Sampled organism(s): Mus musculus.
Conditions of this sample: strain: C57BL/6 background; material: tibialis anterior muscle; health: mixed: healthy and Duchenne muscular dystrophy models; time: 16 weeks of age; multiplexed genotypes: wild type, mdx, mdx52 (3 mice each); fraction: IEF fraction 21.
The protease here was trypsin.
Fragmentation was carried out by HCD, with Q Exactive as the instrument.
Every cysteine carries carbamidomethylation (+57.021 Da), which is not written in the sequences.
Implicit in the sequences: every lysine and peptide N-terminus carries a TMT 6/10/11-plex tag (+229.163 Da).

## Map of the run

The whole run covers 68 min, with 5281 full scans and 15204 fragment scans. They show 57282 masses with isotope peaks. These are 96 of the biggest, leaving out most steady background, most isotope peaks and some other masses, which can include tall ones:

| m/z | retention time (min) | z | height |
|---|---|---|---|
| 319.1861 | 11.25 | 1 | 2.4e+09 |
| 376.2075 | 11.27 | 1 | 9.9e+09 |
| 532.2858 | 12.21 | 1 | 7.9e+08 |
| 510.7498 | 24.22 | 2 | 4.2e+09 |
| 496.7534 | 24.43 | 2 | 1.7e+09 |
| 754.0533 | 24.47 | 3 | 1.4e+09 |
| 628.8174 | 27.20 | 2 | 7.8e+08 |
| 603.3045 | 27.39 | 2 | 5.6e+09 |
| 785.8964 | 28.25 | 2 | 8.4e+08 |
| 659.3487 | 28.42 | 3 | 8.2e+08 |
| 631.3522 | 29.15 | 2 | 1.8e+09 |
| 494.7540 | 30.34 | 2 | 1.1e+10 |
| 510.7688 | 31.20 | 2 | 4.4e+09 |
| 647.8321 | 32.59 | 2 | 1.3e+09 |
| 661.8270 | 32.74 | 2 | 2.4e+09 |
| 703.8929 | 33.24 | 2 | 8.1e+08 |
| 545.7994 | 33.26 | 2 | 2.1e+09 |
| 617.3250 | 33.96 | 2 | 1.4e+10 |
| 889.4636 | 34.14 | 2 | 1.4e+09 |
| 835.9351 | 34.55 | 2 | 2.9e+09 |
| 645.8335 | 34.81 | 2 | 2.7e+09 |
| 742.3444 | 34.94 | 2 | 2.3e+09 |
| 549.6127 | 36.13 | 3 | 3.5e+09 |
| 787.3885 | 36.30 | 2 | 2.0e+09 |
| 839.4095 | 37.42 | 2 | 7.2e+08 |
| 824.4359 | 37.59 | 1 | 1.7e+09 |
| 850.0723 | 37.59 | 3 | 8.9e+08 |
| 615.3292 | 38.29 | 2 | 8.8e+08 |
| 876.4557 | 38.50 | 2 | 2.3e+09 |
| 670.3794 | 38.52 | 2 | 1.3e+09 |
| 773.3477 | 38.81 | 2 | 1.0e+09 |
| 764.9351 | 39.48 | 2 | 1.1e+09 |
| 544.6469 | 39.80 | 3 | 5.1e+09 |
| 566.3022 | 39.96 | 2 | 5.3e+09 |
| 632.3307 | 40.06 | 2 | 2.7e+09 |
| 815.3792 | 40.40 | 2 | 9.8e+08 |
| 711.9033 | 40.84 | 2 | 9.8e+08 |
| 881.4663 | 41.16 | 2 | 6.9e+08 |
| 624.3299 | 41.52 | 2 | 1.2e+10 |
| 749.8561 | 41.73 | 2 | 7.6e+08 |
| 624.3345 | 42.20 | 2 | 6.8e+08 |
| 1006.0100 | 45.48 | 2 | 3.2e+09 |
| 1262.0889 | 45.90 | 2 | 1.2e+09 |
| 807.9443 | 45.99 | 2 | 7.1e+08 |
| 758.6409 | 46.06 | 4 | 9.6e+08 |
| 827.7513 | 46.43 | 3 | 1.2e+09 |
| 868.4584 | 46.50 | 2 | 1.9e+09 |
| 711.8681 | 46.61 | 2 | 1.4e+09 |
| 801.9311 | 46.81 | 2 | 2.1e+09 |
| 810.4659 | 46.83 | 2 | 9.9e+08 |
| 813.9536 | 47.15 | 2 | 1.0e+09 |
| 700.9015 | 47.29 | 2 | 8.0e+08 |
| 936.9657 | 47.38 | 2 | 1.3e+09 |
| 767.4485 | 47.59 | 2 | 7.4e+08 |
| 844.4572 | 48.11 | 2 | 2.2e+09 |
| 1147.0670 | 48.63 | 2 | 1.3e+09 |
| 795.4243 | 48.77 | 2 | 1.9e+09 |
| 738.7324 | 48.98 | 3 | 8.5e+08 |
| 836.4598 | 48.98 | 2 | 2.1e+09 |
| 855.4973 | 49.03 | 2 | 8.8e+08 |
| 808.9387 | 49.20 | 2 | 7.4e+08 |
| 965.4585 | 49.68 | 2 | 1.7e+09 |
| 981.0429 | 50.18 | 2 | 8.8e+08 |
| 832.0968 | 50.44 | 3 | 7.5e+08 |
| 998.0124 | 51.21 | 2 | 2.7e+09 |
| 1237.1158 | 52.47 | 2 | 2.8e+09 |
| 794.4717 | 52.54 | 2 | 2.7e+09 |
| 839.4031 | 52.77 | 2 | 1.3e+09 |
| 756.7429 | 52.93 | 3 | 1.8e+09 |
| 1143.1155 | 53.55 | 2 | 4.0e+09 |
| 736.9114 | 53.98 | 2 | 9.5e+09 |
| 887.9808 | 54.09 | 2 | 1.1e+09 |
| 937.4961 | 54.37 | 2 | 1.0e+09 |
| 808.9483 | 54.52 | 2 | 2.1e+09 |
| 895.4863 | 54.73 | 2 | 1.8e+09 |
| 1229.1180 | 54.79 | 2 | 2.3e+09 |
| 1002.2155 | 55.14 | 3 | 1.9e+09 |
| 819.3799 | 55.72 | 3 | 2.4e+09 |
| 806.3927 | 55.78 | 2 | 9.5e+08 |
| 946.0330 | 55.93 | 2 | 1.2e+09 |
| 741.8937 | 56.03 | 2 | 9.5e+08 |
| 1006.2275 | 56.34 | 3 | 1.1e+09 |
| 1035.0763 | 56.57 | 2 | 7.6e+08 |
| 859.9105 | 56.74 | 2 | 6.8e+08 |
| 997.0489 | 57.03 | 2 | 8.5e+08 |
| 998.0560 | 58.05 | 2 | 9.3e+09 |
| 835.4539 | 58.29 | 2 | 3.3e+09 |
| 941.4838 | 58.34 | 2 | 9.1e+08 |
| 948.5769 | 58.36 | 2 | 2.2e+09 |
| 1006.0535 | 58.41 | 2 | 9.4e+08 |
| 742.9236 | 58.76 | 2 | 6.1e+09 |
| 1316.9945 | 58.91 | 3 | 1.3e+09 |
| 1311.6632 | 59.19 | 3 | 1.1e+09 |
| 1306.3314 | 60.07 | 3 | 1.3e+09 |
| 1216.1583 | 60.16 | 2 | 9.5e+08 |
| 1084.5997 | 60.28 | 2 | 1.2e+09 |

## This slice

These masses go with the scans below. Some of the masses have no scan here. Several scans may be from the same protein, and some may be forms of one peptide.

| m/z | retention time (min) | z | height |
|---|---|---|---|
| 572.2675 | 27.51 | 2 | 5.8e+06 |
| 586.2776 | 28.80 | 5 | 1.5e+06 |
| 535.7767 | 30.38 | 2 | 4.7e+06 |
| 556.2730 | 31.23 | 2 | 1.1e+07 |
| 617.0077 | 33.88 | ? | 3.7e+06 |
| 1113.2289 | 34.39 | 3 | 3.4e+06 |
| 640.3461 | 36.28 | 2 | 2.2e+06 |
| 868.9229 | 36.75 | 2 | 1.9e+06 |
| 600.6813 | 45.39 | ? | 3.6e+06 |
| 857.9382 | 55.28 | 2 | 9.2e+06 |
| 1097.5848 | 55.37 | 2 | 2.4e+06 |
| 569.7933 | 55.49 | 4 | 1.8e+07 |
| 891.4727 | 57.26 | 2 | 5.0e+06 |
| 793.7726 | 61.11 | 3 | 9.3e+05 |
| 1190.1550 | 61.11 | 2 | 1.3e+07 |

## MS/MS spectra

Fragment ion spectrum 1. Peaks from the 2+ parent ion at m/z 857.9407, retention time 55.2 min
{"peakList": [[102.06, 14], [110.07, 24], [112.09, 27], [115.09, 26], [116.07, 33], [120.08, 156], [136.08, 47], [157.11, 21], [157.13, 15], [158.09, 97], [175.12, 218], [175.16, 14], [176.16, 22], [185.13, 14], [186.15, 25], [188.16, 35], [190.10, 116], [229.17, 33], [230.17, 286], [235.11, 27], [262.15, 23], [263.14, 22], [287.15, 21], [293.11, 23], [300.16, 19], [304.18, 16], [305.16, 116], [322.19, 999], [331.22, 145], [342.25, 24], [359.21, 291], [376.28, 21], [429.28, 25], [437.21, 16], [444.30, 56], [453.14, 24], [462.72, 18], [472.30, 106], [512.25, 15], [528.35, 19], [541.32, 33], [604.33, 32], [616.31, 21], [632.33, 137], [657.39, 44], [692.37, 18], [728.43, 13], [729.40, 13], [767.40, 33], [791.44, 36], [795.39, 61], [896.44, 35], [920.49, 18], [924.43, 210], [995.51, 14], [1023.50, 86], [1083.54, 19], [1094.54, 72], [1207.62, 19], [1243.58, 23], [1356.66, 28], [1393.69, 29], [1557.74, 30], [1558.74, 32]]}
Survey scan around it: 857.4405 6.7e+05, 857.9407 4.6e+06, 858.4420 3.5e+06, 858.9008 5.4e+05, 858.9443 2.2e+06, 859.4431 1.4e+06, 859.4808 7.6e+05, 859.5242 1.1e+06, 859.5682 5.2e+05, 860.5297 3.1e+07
Proposed sequence: EICYEVALADFR (99%)
Source protein: Kinesin-like protein KIF1C (Kif1c, O35071)
Fragment matches:
- y2+, 322.19
- b1+, 359.21
- intact tag, 230.17
- y1+, 175.12
- b5+, 924.43
- immonium F, 120.08
- a1+, 331.22
- b3+, 632.33
- y2-NH3+, 305.16
- b2+, 472.30
- y1-NH3+, 158.09
- b6+, 1023.50
- b7+, 1094.54
- b4+, 795.39
- a2+, 444.30
- immonium Y, 136.08
- y7+, 791.44
- a5+, 896.44
- a4+, 767.40
- a3+, 604.33
- b10+, 1393.69
- y11+, 1356.66
- immonium R-NH3, 112.09
- internal-CYE, 453.14
- y10+, 1243.58
- internal-YE, 293.11
- y1-H2O+, 157.11
- internal-EVA, 300.16
- b8+, 1207.62
- y9+, 1083.54
- y6+, 692.37
- y8+, 920.49
- y2-H2O+, 304.18
- y3+, 437.21
- internal-AL-CO, 157.13
- internal-AL, 185.13
- a6+, 995.51
- immonium E, 102.06

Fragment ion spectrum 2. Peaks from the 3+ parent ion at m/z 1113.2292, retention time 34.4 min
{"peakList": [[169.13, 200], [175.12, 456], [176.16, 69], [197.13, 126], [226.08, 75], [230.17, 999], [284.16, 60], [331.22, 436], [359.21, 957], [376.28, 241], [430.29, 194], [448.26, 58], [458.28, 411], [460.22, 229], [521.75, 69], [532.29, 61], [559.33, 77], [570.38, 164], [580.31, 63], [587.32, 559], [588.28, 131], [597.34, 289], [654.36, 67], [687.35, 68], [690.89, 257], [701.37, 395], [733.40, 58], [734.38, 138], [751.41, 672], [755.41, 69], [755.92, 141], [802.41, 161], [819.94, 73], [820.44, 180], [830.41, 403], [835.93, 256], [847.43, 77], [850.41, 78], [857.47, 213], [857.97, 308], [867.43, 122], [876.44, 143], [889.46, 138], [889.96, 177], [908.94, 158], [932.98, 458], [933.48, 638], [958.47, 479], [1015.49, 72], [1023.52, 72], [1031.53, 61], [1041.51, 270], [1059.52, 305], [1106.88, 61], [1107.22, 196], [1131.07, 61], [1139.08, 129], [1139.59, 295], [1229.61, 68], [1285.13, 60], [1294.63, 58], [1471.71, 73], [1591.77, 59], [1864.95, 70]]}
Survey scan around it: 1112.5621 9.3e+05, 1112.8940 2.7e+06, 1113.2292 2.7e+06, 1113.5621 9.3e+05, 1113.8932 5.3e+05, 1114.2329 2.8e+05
Proposed sequence: EVENEQTPVSEPEEEKGSQPGPPVER via the M+2 peak (99%)
Source protein: Band 4.1-like protein 2 (Epb41l2, O70318)
Fragment matches:
- intact tag, 230.17
- b1+, 359.21
- y7+, 751.41
- y15++ 13C, 933.48
- b3+, 587.32
- b6+, 958.47
- y15++, 932.98
- y1+, 175.12
- a1+, 331.22
- b2+, 458.28
- b5+, 830.41
- b4+, 701.37
- b7+, 1059.52
- y19++ 13C, 1139.59
- y5+, 597.34
- b7-H2O+, 1041.51
- y11++, 690.89
- internal-PV-CO, 169.13
- p-NH3+++ 13C, 1107.22
- a2+, 430.29
- y13++ 13C, 820.44
- a5+, 802.41
- y7-NH3+, 734.38
- y19++, 1139.08
- internal-PV, 197.13
- a3+, 559.33
- b11+, 1471.71
- y13++, 819.94
- y10+, 1023.52
- y15+, 1864.95
- y12++, 755.41
- y6+, 654.36
- y5-NH3+, 580.31
- p-NH3+++, 1106.88
- internal-PVS, 284.16
- y7-H2O+, 733.40
- internal-PGPPV, 448.26

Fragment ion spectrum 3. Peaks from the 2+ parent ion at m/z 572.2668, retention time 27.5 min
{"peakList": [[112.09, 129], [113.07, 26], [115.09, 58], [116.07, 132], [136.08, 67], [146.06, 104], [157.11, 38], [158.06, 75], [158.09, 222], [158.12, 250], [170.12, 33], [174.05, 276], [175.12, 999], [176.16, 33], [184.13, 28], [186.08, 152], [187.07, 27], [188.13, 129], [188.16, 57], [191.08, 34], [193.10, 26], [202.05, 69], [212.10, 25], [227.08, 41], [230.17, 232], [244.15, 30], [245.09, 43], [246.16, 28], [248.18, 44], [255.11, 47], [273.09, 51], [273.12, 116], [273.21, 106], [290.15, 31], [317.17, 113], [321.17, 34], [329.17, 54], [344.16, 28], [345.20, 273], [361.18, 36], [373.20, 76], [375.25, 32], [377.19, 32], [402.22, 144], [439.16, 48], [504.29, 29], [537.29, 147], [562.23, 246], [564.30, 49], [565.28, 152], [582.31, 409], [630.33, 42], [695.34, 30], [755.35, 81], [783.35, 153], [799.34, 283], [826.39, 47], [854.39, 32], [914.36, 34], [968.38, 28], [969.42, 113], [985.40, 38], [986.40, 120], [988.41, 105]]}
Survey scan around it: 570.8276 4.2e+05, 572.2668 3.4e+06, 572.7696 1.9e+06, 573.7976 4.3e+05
Proposed sequence: DGYW[Dioxidation]ADR (90%)
Source protein: Macrophage mannose receptor 1 (Mrc1, Q61830)
Fragment matches:
- y1+, 175.12
- y6+, 799.34
- b1+, 345.20
- y4-NH3+, 562.23
- intact tag, 230.17
- y1-NH3+, 158.09
- b4+, 783.35
- b3+, 565.28
- a3+, 537.29
- b2+, 402.22
- immonium R-NH3, 112.09
- y2-NH3+, 273.12
- b6+, 969.42
- a4+, 755.35
- immonium Y, 136.08
- internal-GYW[Dioxidation], 439.16
- a5+, 826.39
- y1-H2O+, 157.11
- y3+, 361.18
- b5+, 854.39
- y2+, 290.15
- y3-NH3+, 344.16
- internal-AD, 187.07

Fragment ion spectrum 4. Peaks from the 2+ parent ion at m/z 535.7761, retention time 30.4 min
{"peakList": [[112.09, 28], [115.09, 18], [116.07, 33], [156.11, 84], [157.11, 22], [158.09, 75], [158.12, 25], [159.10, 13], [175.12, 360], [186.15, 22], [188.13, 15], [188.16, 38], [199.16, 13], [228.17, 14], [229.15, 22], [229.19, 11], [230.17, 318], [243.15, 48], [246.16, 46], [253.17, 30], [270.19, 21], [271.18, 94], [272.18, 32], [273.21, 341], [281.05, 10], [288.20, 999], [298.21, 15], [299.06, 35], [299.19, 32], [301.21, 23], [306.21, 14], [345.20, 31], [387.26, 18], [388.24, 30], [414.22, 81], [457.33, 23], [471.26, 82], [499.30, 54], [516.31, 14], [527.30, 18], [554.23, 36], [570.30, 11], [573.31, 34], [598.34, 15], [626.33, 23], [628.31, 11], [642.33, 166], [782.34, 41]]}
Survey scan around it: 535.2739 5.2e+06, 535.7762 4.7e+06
Proposed sequence: ASM[Oxidation]CSIR via the M+1 peak (90%)
Source protein: Calpastatin (Cast, P51125)
Fragment matches:
- y2+, 288.20
- y1+, 175.12
- a1+, 273.21
- intact tag, 230.17
- y2-NH3+, 271.18
- y1-NH3+, 158.09
- b5+, 782.34
- b2+, 388.24
- immonium R-NH3, 112.09
- b1+, 301.21
- y1-H2O+, 157.11
- y2-H2O+, 270.19

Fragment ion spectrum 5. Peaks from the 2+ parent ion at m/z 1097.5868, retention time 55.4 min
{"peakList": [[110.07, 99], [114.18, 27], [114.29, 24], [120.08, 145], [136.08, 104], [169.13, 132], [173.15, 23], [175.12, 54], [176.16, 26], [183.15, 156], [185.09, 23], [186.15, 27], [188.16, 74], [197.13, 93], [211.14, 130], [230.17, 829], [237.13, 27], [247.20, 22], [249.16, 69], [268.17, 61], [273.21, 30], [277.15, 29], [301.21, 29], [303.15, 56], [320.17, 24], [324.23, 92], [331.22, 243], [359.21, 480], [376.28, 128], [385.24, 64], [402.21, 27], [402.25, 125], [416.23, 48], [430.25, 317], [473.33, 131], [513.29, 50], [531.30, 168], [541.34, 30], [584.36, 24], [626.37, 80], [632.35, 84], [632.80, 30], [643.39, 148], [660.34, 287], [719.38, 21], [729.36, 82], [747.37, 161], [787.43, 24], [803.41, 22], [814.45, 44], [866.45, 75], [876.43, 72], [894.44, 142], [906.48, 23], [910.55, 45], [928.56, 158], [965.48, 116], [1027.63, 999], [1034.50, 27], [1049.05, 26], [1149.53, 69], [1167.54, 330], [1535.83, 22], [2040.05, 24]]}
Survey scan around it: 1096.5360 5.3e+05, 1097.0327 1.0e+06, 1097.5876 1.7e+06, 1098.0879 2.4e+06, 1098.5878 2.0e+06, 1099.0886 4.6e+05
Proposed sequence: EATESFASDPILYRPVAV (99%)
Source protein: Pyruvate kinase PKM (Pkm, P52480)
Fragment matches:
- y9+, 1027.63
- intact tag, 230.17
- b1+, 359.21
- b9+, 1167.54
- b2+, 430.25
- b4+, 660.34
- a1+, 331.22
- b3+, 531.30
- b5+, 747.37
- internal-PI-CO, 183.15
- internal-PILYR, 643.39
- immonium F, 120.08
- b6+, 894.44
- internal-PV-CO, 169.13
- internal-PI, 211.14
- a2+, 402.25
- b7+, 965.48
- immonium Y, 136.08
- internal-PV, 197.13
- internal-PIL, 324.23
- a4+, 632.35
- b5-H2O+, 729.36
- a6+, 866.45
- b6-H2O+, 876.43
- b9-H2O+, 1149.53
- internal-LY-CO, 249.16
- y4+, 385.24
- internal-PVA, 268.17
- b3-H2O+, 513.29
- y5+, 541.34
- internal-LY, 277.15
- b8-H2O+, 1034.50
- internal-YR, 320.17
- a5+, 719.38

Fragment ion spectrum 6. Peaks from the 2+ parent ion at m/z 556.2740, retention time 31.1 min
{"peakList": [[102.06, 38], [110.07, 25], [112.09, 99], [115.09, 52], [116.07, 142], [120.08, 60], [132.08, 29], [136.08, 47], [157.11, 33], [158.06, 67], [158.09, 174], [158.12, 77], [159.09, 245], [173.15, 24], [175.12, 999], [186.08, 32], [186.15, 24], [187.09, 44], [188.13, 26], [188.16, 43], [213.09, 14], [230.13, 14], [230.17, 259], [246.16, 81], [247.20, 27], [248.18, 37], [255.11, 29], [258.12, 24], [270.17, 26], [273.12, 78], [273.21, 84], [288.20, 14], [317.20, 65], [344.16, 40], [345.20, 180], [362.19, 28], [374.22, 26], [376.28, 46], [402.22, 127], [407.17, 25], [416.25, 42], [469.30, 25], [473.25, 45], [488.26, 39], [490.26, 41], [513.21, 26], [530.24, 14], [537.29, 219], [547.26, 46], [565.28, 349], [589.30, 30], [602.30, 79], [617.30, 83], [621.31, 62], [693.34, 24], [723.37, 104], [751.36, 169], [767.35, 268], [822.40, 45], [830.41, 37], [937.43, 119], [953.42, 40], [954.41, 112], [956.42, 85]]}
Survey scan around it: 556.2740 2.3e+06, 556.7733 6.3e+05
Compared with scan 3, the neutral mass is about 31.99 Da lighter. Shared peaks include that scan's b1+, b2+, b3+ and y1+. Shifted by that mass: that scan's b4+ to 751.36, b5+ to 822.40, b6+ to 937.43, y6+ to 767.35.
Proposed sequence: DGYWADR (99%)
Source protein: Macrophage mannose receptor 1 (Mrc1, Q61830)
Fragment matches:
- y1+, 175.12
- b3+, 565.28
- y6+, 767.35
- intact tag, 230.17
- immonium W, 159.09
- a3+, 537.29
- b1+, 345.20
- y1-NH3+, 158.09
- b4+, 751.36
- b2+, 402.22
- b6+, 937.43
- a4+, 723.37
- immonium R-NH3, 112.09
- y2-NH3+, 273.12
- a1+, 317.20
- immonium Y, 136.08
- y4+, 547.26
- b5+, 822.40
- y3-NH3+, 344.16
- y1-H2O+, 157.11
- a2+, 374.22
- internal-GYW, 407.17
- internal-WA, 258.12
- internal-WA-CO, 230.13
- y4-NH3+, 530.24

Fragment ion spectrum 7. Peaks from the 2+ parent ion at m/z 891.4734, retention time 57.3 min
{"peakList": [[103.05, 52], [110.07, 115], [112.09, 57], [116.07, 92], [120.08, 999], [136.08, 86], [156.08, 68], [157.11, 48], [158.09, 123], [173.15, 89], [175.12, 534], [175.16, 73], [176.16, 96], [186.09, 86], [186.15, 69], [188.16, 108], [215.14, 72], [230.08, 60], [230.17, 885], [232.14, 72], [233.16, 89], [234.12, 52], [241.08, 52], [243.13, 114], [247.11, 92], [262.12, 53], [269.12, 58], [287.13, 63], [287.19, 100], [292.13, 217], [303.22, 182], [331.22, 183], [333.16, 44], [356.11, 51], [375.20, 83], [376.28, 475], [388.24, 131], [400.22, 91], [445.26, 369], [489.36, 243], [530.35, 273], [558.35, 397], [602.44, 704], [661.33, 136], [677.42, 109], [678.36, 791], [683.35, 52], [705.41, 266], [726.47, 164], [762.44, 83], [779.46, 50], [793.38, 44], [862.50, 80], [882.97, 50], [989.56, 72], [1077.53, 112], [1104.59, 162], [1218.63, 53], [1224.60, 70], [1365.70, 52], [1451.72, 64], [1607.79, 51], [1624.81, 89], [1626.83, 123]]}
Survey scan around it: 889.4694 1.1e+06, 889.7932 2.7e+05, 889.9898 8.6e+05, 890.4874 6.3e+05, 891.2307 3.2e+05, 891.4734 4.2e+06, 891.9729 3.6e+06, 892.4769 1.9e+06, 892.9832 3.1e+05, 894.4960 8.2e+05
Proposed sequence: TGGLFGQVDNFLER (99%)
Source protein: Voltage-dependent L-type calcium channel subunit alpha-1S (Cacna1s, Q02789)
Fragment matches:
- immonium F, 120.08
- intact tag, 230.17
- y5+, 678.36
- y1+, 175.12
- b4+, 558.35
- b3+, 445.26
- a4+, 530.35
- b5+, 705.41
- b1+, 331.22
- a1+, 303.22
- b9+, 1104.59
- y5-NH3+, 661.33
- b2+, 388.24
- y1-NH3+, 158.09
- internal-LE, 243.13
- y9+, 1077.53
- a5+, 677.42
- y3-NH3+, 400.22
- internal-GQ, 186.09
- internal-NFL, 375.20
- b6+, 762.44
- b8+, 989.56
- internal-LE-CO, 215.14
- y10+, 1224.60
- y13+, 1451.72
- y2-NH3+, 287.13
- internal-DN, 230.08
- immonium R-NH3, 112.09
- internal-NF, 262.12
- b10+, 1218.63
- internal-NF-CO, 234.12
- b11+, 1365.70
- p-NH3++, 882.97
- y1-H2O+, 157.11
- internal-FGQ, 333.16
- y6+, 793.38

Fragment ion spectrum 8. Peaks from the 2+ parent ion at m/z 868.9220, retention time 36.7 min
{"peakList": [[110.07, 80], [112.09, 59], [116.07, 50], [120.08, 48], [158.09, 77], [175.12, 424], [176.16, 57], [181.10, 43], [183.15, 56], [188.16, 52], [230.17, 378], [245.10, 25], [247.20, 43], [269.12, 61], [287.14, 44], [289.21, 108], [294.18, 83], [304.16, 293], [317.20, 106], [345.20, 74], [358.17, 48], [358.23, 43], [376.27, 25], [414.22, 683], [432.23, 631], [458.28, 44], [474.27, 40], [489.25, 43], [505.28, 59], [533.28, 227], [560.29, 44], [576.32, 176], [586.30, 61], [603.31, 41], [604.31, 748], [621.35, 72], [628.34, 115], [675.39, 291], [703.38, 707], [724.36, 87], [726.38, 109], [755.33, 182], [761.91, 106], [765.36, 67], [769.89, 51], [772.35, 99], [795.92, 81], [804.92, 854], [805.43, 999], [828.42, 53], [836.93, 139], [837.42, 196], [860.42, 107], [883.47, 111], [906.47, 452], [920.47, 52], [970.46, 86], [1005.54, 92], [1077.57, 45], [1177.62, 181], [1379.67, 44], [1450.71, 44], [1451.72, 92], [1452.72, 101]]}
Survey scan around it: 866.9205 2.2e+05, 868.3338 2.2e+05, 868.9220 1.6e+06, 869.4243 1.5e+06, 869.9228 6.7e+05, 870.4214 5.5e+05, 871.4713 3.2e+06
Proposed sequence: SDTAVPM[Oxidation]PLM[Oxidation]EER (99%)
Source protein: Queuosine 5'-phosphate N-glycosylase/hydrolase (QNG1, G3X8U3)
Fragment matches:
- b4+, 604.31
- b5+, 703.38
- b2-H2O+, 414.22
- b2+, 432.23
- y1+, 175.12
- intact tag, 230.17
- y2+, 304.16
- a5+, 675.39
- b3+, 533.28
- p-CH4SO++ 13C, 837.42
- a4+, 576.32
- p-CH4SO++, 836.93
- b7-CH4SO+, 883.47
- y6-CH4SO+, 726.38
- a1+, 289.21
- b1+, 317.20
- y8-CH4SO+, 970.46
- y1-NH3+, 158.09
- b4-H2O+, 586.30
- a3+, 505.28
- immonium R-NH3, 112.09
- y2-NH3+, 287.14
- internal-PM[Oxidation], 245.10

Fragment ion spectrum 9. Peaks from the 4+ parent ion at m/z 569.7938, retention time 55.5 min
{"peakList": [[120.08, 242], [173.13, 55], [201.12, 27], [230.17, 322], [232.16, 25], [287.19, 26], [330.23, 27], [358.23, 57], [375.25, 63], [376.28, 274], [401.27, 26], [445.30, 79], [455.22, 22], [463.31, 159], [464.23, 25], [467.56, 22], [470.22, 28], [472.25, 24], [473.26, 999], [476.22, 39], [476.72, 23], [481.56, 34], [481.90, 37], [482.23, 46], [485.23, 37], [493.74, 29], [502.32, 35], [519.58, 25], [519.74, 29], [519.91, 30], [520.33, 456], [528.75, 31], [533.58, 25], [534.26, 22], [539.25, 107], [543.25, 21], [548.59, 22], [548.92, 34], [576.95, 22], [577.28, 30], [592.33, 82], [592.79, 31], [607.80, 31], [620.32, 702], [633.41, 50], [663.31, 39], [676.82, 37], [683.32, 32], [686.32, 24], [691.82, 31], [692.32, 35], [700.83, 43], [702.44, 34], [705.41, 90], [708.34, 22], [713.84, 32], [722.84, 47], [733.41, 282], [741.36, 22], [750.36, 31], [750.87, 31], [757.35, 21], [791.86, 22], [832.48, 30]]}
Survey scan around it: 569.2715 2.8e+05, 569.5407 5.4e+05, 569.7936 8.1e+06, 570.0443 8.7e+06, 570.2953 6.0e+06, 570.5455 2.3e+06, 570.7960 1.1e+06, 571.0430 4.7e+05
Proposed sequence: GADFLVTEVENGGSLGSK with a calcium ion in place of two protons (+37.947 Da); the site is not settled (90%)
Source protein: Pyruvate kinase PKM (Pkm, P52480)
Fragment matches:
- b3+, 473.26
- b4+, 620.32
- y3+, 520.33
- intact tag, 230.17
- b5+, 733.41
- y1+, 376.28
- immonium F, 120.08
- y2+, 463.31
- a5+, 705.41
- a4+, 592.33
- y2-H2O+, 445.30
- b2+, 358.23
- internal-VT-CO, 173.13
- y4+, 633.41
- y12++, 722.84
- y11-H2O++, 663.31
- y3-H2O+, 502.32
- y5-H2O+, 702.44
- y12-H2O++, 713.84
- y10++, 607.80
- b6+, 832.48
- internal-VT, 201.12
- a2+, 330.23
- b1+, 287.19
- y2++, 232.16

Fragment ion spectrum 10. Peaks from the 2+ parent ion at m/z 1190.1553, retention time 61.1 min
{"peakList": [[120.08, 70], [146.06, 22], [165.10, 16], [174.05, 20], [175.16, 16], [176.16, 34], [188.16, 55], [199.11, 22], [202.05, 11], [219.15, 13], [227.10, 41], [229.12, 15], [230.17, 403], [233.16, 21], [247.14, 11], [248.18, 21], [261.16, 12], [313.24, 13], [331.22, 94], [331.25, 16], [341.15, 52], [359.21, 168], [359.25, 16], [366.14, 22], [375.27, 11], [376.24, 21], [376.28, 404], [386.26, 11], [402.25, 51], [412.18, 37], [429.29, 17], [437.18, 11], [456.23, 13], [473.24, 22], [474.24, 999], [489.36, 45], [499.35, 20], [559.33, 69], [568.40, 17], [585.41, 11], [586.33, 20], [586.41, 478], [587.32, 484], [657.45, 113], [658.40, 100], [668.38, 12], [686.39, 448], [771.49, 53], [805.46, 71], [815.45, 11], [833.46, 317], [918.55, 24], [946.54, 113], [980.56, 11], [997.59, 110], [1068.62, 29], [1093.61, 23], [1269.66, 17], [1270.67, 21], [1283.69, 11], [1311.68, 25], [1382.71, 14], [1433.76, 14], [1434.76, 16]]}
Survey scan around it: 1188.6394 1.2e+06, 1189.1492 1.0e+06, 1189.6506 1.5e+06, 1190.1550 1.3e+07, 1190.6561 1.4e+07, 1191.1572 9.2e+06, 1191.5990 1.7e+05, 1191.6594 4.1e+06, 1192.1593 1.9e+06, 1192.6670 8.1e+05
Proposed sequence: EDLVFIFW[Dioxidation]APENAPLK (90%)
Source protein: Cofilin-1 (Cfl1, P18760)
Fragment matches:
- b2+, 474.24
- b3+, 587.32
- y3+, 586.41
- b4+, 686.39
- y1+, 376.28
- intact tag, 230.17
- b5+, 833.46
- b1+, 359.21
- y4+, 657.45
- b6+, 946.54
- y7+, 997.59
- a4+, 658.40
- a1+, 331.22
- a5+, 805.46
- immonium F, 120.08
- a3+, 559.33
- y5+, 771.49
- internal-PEN, 341.15
- y2+, 489.36
- internal-PE, 227.10
- internal-APEN, 412.18
- y8+, 1068.62
- b8+, 1311.68
- a6+, 918.55
- b7+, 1093.61
- internal-FW[Dioxidation], 366.14
- internal-PE-CO, 199.11
- internal-FI-CO, 233.16
- y9-NH3+ 13C, 1270.67
- y3-H2O+, 568.40
- y9-NH3+, 1269.66
- y1-NH3+, 359.25
- y10+ 13C, 1434.76
- internal-DL, 229.12
- b9+, 1382.71
- y10+, 1433.76
- internal-VF-CO, 219.15
- b2-H2O+, 456.23
- b4-H2O+, 668.38
- internal-FI, 261.16
- b5-H2O+, 815.45
- y7-NH3+, 980.56
- a8+, 1283.69
- internal-VF, 247.14
- internal-FW[Dioxidation]A, 437.18

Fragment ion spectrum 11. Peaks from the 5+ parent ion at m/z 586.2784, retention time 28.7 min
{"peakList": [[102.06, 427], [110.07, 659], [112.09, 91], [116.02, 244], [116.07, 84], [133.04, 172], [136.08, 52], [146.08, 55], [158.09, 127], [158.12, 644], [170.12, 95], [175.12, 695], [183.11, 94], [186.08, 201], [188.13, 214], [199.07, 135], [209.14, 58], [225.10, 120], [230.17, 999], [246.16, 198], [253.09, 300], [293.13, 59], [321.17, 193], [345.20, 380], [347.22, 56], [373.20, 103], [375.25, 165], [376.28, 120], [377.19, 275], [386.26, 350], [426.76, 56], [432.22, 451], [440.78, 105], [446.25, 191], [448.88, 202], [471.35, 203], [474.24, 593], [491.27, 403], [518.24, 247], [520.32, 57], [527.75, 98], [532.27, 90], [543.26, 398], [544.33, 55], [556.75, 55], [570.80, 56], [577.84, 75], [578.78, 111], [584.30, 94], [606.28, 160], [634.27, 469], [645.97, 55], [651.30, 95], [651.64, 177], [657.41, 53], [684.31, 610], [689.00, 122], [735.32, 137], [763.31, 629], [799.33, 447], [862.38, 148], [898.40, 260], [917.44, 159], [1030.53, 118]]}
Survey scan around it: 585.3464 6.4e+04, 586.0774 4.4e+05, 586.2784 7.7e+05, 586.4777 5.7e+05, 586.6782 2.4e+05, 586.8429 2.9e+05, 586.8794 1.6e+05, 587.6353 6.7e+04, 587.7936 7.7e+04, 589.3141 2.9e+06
Proposed sequence: DECEVLKGEEEDHVDHDQER via the M+1 peak (99%)
Source protein: AP-3 complex subunit delta-1 (Ap3d1, O54774)
Fragment matches:
- intact tag, 230.17
- y1+, 175.12
- immonium H, 110.07
- b4+, 763.31
- y5+, 684.31
- b2+, 474.24
- b3+, 634.27
- y3+, 432.22
- y6+, 799.33
- immonium E, 102.06
- b1+, 345.20
- internal-DH, 253.09
- y7+, 898.40
- y8++, 518.24
- internal-LK, 471.35
- a2+, 446.25
- y14+++ 13C, 651.64
- immonium C(cam), 133.04
- a3+, 606.28
- b5+, 862.38
- a4+, 735.32
- y1-NH3+, 158.09
- y15+++, 689.00
- internal-DH-CO, 225.10
- y14+++, 651.30
- immonium R-NH3, 112.09
- internal-KGE, 544.33
- internal-LKGE, 657.41

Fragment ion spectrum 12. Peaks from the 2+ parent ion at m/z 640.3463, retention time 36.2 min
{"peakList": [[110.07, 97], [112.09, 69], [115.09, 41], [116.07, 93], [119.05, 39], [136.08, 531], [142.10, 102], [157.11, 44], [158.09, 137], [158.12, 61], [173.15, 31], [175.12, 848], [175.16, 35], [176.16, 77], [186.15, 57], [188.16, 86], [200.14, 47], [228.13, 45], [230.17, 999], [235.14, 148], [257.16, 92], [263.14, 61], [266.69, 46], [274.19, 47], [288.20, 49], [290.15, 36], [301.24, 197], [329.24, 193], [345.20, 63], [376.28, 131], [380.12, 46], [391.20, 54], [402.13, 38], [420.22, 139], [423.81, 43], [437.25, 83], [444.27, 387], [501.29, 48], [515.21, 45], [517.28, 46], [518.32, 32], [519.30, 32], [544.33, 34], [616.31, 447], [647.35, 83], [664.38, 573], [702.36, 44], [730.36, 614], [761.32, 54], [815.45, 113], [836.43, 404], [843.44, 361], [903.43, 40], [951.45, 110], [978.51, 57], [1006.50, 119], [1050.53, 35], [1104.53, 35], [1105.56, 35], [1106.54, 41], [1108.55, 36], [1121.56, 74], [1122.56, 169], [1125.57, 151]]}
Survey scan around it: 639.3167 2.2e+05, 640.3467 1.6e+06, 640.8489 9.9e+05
Proposed sequence: VDGDNIYVR (99%)
Source protein: Band 4.1-like protein 2 (Epb41l2, O70318)
Fragment matches:
- intact tag, 230.17
- y1+, 175.12
- b5+, 730.36
- y5+, 664.38
- immonium Y, 136.08
- b4+, 616.31
- y7+, 836.43
- b2+, 444.27
- b6+, 843.44
- a1+, 301.24
- b1+, 329.24
- internal-YV-CO, 235.14
- y3-NH3+, 420.22
- y1-NH3+, 158.09
- b7+, 1006.50
- a6+, 815.45
- y8+, 951.45
- y2-NH3+, 257.16
- y5-NH3+, 647.35
- y3+, 437.25
- immonium R-NH3, 112.09
- internal-YV, 263.14
- a7+, 978.51
- internal-NIY, 391.20
- b3+, 501.29
- y2+, 274.19
- internal-NI-CO, 200.14
- internal-NI, 228.13
- a5+, 702.36
- y1-H2O+, 157.11
- internal-DGDN, 402.13

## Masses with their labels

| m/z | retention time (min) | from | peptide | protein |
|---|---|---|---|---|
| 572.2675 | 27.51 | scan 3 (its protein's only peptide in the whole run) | DGYW[Dioxidation]ADR | Mrc1 (rests on one peptide) |
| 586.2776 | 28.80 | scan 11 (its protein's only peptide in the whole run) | DECEVLKGEEEDHVDHDQER via the M+1 peak | Ap3d1 (rests on one peptide) |
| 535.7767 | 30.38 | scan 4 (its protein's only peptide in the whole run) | ASM[Oxidation]CSIR via the M+1 peak | Cast (rests on one peptide) |
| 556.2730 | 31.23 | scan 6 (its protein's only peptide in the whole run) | DGYWADR | Mrc1 (rests on one peptide) |
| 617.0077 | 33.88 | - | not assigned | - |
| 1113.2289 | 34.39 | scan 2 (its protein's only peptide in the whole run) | EVENEQTPVSEPEEEKGSQPGPPVER via the M+2 peak | Epb41l2 (rests on one peptide) |
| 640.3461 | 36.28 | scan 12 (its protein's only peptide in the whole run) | VDGDNIYVR | Epb41l2 (rests on one peptide) |
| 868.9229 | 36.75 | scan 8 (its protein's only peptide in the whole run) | SDTAVPM[Oxidation]PLM[Oxidation]EER | QNG1 (rests on one peptide) |
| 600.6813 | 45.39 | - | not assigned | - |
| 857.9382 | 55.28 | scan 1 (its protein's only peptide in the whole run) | EICYEVALADFR | Kif1c (rests on one peptide) |
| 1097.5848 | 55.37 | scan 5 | EATESFASDPILYRPVAV | Pkm |
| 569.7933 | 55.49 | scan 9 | GADFLVTEVENGGSLGSK with a calcium ion in place of two protons (+37.947 Da) (unlocalised) | Pkm |
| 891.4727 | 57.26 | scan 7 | TGGLFGQVDNFLER | Cacna1s |
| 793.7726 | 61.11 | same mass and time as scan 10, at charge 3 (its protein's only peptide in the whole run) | EDLVFIFW[Dioxidation]APENAPLK | Cfl1 (rests on one peptide) |
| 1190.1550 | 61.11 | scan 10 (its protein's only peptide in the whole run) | EDLVFIFW[Dioxidation]APENAPLK | Cfl1 (rests on one peptide) |

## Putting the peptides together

- Scans 2 and 12: 2 peptides of Band 4.1-like protein 2 (Epb41l2, O70318). These scans cover residues 29-54 and 600-608 of its 988 residues.
- Scans 5 and 9: 2 peptides of Pyruvate kinase PKM (Pkm, P52480). These scans cover residues 93-110 and 189-206 of its 531 residues.